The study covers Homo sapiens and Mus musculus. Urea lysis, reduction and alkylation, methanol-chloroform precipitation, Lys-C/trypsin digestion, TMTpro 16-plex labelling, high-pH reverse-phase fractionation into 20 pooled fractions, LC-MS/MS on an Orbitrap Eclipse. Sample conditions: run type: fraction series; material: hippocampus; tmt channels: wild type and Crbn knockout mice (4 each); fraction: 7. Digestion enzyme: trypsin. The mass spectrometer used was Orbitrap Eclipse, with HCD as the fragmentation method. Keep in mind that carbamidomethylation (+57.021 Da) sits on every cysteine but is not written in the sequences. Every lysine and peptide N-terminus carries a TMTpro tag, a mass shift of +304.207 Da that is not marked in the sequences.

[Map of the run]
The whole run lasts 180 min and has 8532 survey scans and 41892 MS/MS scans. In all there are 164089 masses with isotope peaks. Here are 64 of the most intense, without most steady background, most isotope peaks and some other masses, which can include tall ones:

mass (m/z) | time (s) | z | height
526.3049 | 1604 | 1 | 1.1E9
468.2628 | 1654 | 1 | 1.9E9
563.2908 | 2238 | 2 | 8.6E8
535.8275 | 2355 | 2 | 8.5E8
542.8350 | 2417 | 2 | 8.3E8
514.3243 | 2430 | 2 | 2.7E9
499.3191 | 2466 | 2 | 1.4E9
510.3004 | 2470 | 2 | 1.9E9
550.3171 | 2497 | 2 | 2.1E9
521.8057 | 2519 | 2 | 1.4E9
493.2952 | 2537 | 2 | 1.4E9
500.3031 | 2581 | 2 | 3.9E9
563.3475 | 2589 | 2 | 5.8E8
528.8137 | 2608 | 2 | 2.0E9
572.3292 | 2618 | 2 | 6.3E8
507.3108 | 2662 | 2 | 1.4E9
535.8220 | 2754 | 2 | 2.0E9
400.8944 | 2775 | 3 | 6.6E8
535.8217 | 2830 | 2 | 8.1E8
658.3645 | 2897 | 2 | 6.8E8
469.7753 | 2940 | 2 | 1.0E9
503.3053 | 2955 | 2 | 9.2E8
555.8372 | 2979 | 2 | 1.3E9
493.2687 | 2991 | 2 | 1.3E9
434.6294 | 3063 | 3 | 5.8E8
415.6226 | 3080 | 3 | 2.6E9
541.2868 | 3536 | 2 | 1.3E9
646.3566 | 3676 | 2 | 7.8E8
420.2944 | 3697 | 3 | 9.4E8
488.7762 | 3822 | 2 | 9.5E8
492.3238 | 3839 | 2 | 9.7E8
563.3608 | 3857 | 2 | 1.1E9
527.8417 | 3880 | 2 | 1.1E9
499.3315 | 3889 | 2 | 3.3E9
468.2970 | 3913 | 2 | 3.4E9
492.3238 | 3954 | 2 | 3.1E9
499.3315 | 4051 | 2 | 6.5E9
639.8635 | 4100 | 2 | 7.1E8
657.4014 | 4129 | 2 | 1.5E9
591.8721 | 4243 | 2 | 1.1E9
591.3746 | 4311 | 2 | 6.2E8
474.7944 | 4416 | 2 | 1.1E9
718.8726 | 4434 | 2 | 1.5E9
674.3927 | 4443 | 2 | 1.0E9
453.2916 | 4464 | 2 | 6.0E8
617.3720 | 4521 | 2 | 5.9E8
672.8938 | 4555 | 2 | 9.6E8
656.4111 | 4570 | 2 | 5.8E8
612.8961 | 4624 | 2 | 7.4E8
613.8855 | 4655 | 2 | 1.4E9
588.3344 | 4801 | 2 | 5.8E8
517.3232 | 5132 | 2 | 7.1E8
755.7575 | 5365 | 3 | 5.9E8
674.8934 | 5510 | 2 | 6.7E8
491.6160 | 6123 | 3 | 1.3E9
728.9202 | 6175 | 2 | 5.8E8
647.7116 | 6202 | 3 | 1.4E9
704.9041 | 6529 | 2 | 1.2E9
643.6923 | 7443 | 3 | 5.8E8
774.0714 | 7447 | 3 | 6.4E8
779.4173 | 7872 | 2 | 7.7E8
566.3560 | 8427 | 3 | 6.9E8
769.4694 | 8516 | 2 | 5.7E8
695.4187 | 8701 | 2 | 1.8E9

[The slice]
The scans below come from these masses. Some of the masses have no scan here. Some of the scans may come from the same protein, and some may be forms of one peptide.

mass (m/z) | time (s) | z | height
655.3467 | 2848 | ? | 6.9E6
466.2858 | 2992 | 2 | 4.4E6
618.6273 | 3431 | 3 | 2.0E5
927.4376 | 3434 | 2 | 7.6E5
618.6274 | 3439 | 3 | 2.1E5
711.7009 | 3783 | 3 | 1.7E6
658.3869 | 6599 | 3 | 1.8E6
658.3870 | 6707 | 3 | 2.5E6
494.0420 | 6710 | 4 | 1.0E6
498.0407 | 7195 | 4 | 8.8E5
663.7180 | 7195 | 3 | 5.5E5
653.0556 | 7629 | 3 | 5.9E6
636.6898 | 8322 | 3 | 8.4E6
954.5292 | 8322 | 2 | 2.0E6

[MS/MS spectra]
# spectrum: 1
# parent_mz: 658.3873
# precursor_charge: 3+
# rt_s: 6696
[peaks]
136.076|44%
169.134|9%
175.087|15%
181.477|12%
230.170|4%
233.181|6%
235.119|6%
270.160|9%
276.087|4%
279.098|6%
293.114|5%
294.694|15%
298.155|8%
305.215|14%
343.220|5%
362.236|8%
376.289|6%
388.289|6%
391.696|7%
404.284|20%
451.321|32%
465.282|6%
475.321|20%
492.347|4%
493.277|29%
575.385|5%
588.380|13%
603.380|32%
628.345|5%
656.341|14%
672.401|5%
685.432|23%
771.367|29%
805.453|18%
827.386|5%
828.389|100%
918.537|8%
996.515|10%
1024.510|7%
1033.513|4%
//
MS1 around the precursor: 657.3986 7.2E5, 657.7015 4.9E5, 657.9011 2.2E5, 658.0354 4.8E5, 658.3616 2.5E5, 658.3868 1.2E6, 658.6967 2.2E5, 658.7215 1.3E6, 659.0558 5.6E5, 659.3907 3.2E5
Sequences that fit:
- VAQW[Oxidation]LIQEPHK: 0.90
Protein: Adenosine kinase (Adk, P55264)
Annotated peaks: 451.321 (y1+), 588.380 (y2+), 294.694 (y2++), 685.432 (y3+), 343.220 (y3++), 404.284 (b1+), 475.321 (b2+), 603.380 (b3+), 805.453 (b4+), 918.537 (b5+), 376.289 (a1+), 575.385 (a3+), 305.215 (cleaved tag)

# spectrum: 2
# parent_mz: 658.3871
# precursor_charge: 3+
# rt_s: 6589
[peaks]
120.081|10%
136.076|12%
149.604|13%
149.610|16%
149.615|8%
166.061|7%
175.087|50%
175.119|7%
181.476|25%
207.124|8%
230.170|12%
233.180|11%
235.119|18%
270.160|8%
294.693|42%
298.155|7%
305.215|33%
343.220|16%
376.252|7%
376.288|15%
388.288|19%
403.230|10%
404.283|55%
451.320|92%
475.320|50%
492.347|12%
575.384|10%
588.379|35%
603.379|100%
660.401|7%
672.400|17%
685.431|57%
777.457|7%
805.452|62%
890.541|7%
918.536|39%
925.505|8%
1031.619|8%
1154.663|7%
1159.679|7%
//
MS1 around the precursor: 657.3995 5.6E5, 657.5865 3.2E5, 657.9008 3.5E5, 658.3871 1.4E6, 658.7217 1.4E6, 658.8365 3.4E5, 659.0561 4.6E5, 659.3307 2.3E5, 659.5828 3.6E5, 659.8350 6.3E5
Same precursor as scan 1, but 2 min earlier. Recurring here: scan 1's b3+, b4+, b5+, y1+, y2+, y2++, y3+ and y3++.
Sequences that fit:
- VAQW[Oxidation]LIQEPHK: 0.90
Protein: Adenosine kinase (Adk, P55264)
Annotated peaks: 451.320 (y1+), 588.379 (y2+), 294.693 (y2++), 685.431 (y3+), 343.220 (y3++), 404.283 (b1+), 475.320 (b2+), 603.379 (b3+), 805.452 (b4+), 918.536 (b5+), 1031.619 (b6+), 1159.679 (b7+), 925.505 (y5-NH3+), 376.288 (a1+), 575.384 (a3+), 777.457 (a4+), 890.541 (a5+), 207.124 (internal-PH-CO), 235.119 (internal-PH), 305.215 (cleaved tag)

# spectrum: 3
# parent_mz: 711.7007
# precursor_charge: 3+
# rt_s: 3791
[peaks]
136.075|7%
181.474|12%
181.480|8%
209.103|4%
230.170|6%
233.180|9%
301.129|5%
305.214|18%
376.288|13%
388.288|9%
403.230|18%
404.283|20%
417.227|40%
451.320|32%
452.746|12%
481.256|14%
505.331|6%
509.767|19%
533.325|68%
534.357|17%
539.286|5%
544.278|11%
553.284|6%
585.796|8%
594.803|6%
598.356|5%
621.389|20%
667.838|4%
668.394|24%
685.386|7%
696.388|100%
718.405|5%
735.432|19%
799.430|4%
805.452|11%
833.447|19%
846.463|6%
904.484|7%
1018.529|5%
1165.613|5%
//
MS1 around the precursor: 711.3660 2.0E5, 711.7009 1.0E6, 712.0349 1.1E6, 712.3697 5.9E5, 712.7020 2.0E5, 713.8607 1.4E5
Sequences that fit:
- VEYHAGGSTQNSM[Oxidation]K: 0.99
Protein: Adenosine kinase (Adk, P55264)
Annotated peaks: 451.320 (y1+), 598.356 (y2+), 685.386 (y3+), 799.430 (y4+), 404.283 (b1+), 533.325 (b2+), 696.388 (b3+), 833.447 (b4+), 417.227 (b4++), 904.484 (b5+), 452.746 (b5++), 481.256 (b6++), 1018.529 (b7+), 509.767 (b7++), 553.284 (b8++), 667.838 (b10++), 534.357 (y2-CH4SO+), 621.389 (y3-CH4SO+), 735.432 (y4-CH4SO+), 1165.613 (y9-CH4SO+), 544.278 (b8-H2O++), 594.803 (b9-H2O++), 376.288 (a1+), 505.331 (a2+), 668.394 (a3+), 805.452 (a4+), 209.103 (internal-HA), 301.129 (internal-YH), 136.075 (imm(Y)), 305.214 (cleaved tag)

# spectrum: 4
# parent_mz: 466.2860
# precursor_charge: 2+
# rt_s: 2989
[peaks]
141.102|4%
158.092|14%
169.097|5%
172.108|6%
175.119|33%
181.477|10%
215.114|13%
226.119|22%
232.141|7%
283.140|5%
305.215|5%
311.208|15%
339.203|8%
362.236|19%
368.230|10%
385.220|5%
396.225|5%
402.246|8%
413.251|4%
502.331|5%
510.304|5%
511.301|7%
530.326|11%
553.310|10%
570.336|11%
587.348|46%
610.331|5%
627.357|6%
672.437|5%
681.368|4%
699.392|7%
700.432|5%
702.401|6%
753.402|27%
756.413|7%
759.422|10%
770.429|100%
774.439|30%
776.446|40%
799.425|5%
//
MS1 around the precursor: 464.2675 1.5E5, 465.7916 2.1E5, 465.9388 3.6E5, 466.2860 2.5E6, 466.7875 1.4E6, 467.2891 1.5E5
Sequences that fit:
- GPAGIGR: 0.65
- GPAGLGR: 0.30
Protein: Mitochondrial inner membrane m-AAA protease component AFG3L2 (AFG3L2, Q9Y4W6, Homo sapiens) (or a close relative)
Annotated peaks (top candidate): 175.119 (y1+), 232.141 (y2+), 402.246 (y4+), 570.336 (y6+), 362.236 (b1+), 530.326 (b3+), 587.348 (b4+), 700.432 (b5+), 158.092 (y1-NH3+), 215.114 (y2-NH3+), 385.220 (y4-NH3+), 553.310 (y6-NH3+), 502.331 (a3+), 672.437 (a5+), 226.119 (internal-PAG), 339.203 (internal-PAGI), 396.225 (internal-PAGIG), 305.215 (cleaved tag)

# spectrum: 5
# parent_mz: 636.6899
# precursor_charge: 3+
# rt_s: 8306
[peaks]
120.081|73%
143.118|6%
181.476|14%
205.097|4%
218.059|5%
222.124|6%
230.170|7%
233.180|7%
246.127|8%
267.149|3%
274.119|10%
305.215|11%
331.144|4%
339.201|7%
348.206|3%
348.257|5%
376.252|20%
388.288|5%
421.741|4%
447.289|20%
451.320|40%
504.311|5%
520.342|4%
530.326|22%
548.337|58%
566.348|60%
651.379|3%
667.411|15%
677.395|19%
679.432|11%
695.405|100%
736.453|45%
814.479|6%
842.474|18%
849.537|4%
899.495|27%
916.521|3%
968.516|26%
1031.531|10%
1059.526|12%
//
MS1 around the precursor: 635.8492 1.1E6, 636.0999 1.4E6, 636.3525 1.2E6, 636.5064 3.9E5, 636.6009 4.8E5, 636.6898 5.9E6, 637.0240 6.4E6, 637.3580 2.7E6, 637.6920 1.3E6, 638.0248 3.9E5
Sequences that fit:
- AATFFGCIGIDK: 0.99
Protein: Adenosine kinase (Adk, P55264)
Annotated peaks: 451.320 (y1+), 566.348 (y2+), 679.432 (y3+), 736.453 (y4+), 849.537 (y5+), 376.252 (b1+), 447.289 (b2+), 548.337 (b3+), 695.405 (b4+), 842.474 (b5+), 899.495 (b6+), 1059.526 (b7+), 530.326 (b3-H2O+), 677.395 (b4-H2O+), 348.257 (a1+), 520.342 (a3+), 667.411 (a4+), 814.479 (a5+), 1031.531 (a7+), 205.097 (internal-FG), 218.059 (internal-GC), 331.144 (internal-GCI), 120.081 (imm(F)), 305.215 (cleaved tag)

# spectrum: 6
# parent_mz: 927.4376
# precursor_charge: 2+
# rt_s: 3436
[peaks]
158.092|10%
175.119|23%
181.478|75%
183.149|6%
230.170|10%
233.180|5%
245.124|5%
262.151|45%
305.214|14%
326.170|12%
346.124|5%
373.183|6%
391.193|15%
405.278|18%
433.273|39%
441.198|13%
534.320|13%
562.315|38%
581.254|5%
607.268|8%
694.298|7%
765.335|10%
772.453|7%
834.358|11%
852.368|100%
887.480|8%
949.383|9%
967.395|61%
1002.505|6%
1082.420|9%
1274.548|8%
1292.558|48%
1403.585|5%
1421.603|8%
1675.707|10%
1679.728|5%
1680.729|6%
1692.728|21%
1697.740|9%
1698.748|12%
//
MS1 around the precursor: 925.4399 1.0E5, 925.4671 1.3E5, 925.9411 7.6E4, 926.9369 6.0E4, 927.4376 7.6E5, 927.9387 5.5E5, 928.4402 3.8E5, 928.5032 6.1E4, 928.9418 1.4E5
Sequences that fit:
- QEPLDDSASSEESR: 0.99
Protein: Ankyrin repeat and SOCS box protein 6 (Asb6, Q91ZU1)
Annotated peaks: 175.119 (y1+), 262.151 (y2+), 391.193 (y3+), 607.268 (y5+), 694.298 (y6+), 765.335 (y7+), 852.368 (y8+), 967.395 (y9+), 1082.420 (y10+), 1292.558 (y12+), 1421.603 (y13+), 433.273 (b1+), 562.315 (b2+), 772.453 (b4+), 887.480 (b5+), 1002.505 (b6+), 158.092 (y1-NH3+), 245.124 (y2-NH3+), 373.183 (y3-H2O+), 834.358 (y8-H2O+), 949.383 (y9-H2O+), 1274.548 (y12-H2O+), 1403.585 (y13-H2O+), 405.278 (a1+), 534.320 (a2+), 326.170 (internal-PLD), 346.124 (internal-SEE), 441.198 (internal-PLDD), 305.214 (cleaved tag)

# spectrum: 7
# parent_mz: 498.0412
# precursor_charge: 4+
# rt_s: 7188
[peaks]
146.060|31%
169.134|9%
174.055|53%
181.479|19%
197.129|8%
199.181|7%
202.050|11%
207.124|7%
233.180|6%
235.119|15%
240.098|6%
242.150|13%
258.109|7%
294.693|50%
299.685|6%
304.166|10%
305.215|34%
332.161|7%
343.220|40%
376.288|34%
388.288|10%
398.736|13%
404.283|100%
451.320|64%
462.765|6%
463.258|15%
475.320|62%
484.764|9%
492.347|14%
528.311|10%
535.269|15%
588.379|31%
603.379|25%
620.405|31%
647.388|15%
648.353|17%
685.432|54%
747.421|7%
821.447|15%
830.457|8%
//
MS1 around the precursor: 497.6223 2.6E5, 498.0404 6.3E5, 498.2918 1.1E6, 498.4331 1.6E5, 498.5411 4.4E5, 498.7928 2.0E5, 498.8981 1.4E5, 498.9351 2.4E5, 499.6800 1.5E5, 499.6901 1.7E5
Relative to scan 1, this peptide measures about 16.00 Da heavier. Recurring here: scan 1's b1+, b2+, b3+, y1+, y2+, y2++, y3+ and y3++. Shifted by that mass: that scan's b4+ to 821.447.
Sequences that fit:
- VAQW[Dioxidation]LIQEPHK: 0.90
Protein: Adenosine kinase (Adk, P55264)
Annotated peaks: 451.320 (y1+), 588.379 (y2+), 294.693 (y2++), 685.432 (y3+), 343.220 (y3++), 528.311 (y6++), 404.283 (b1+), 475.320 (b2+), 603.379 (b3+), 821.447 (b4+), 398.736 (y4-H2O++), 462.765 (y5-H2O++), 463.258 (y5-NH3++), 376.288 (a1+), 207.124 (internal-PH-CO), 235.119 (internal-PH), 240.098 (internal-QE-H2O), 242.150 (internal-IQ), 258.109 (internal-QE), 304.166 (internal-W[Dioxidation]L-CO), 332.161 (internal-W[Dioxidation]L), 305.215 (cleaved tag)

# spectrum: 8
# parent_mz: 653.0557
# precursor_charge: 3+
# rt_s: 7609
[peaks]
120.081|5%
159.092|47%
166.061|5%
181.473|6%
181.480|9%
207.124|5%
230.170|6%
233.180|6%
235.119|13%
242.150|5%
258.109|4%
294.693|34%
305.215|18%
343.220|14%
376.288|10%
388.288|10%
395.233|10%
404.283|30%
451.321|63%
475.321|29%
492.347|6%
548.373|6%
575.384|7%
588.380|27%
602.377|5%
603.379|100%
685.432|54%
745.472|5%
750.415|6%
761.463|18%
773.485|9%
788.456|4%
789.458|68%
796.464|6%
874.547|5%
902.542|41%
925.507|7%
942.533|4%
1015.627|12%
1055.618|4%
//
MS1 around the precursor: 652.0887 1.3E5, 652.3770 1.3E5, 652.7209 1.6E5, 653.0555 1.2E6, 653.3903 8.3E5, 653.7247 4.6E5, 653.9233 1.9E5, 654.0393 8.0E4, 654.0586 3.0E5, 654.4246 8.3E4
Compared with scan 2, this peptide measures about 15.99 Da lighter. Shared peaks include that scan's b1+, b2+, b3+, y1+, y2+, y2++, y3+ and y3++. Moved by the same mass: scan 2's b4+ to 789.458, b5+ to 902.542, b6+ to 1015.627.
Sequences that fit:
- VAQWLIQEPHK: 0.99
Protein: Adenosine kinase (Adk, P55264)
Annotated peaks: 451.321 (y1+), 588.380 (y2+), 294.693 (y2++), 685.432 (y3+), 343.220 (y3++), 942.533 (y5+), 1055.618 (y6+), 404.283 (b1+), 475.321 (b2+), 603.379 (b3+), 789.458 (b4+), 902.542 (b5+), 1015.627 (b6+), 796.464 (y4-H2O+), 925.507 (y5-NH3+), 376.288 (a1+), 575.384 (a3+), 761.463 (a4+), 874.547 (a5+), 207.124 (internal-PH-CO), 235.119 (internal-PH), 242.150 (internal-IQ), 258.109 (internal-QE), 159.092 (imm(W)), 305.215 (cleaved tag)

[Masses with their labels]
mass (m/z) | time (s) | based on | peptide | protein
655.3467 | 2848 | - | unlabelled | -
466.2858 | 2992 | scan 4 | GPAGIGR (I or L uncertain) | AFG3L2 (or a close relative)
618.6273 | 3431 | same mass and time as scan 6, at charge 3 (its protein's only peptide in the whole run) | QEPLDDSASSEESR | Asb6 (rests on one peptide)
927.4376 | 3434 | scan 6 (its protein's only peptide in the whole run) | QEPLDDSASSEESR | Asb6 (rests on one peptide)
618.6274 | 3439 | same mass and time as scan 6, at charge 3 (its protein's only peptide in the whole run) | QEPLDDSASSEESR | Asb6 (rests on one peptide)
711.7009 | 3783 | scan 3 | VEYHAGGSTQNSM[Oxidation]K | Adk
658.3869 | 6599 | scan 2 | VAQW[Oxidation]LIQEPHK | Adk
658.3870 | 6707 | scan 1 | VAQW[Oxidation]LIQEPHK | Adk
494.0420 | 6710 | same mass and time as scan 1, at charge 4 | VAQW[Oxidation]LIQEPHK | Adk
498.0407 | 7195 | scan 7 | VAQW[Dioxidation]LIQEPHK | Adk
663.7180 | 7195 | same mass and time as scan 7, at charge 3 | VAQW[Dioxidation]LIQEPHK | Adk
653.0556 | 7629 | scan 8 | VAQWLIQEPHK | Adk
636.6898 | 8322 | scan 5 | AATFFGCIGIDK | Adk
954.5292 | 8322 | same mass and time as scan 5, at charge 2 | AATFFGCIGIDK | Adk

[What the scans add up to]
- Scans 1, 2, 3, 5, 7 and 8: 3 peptides of Adenosine kinase (Adk, P55264). These scans cover residues 74-110 of its 361 residues.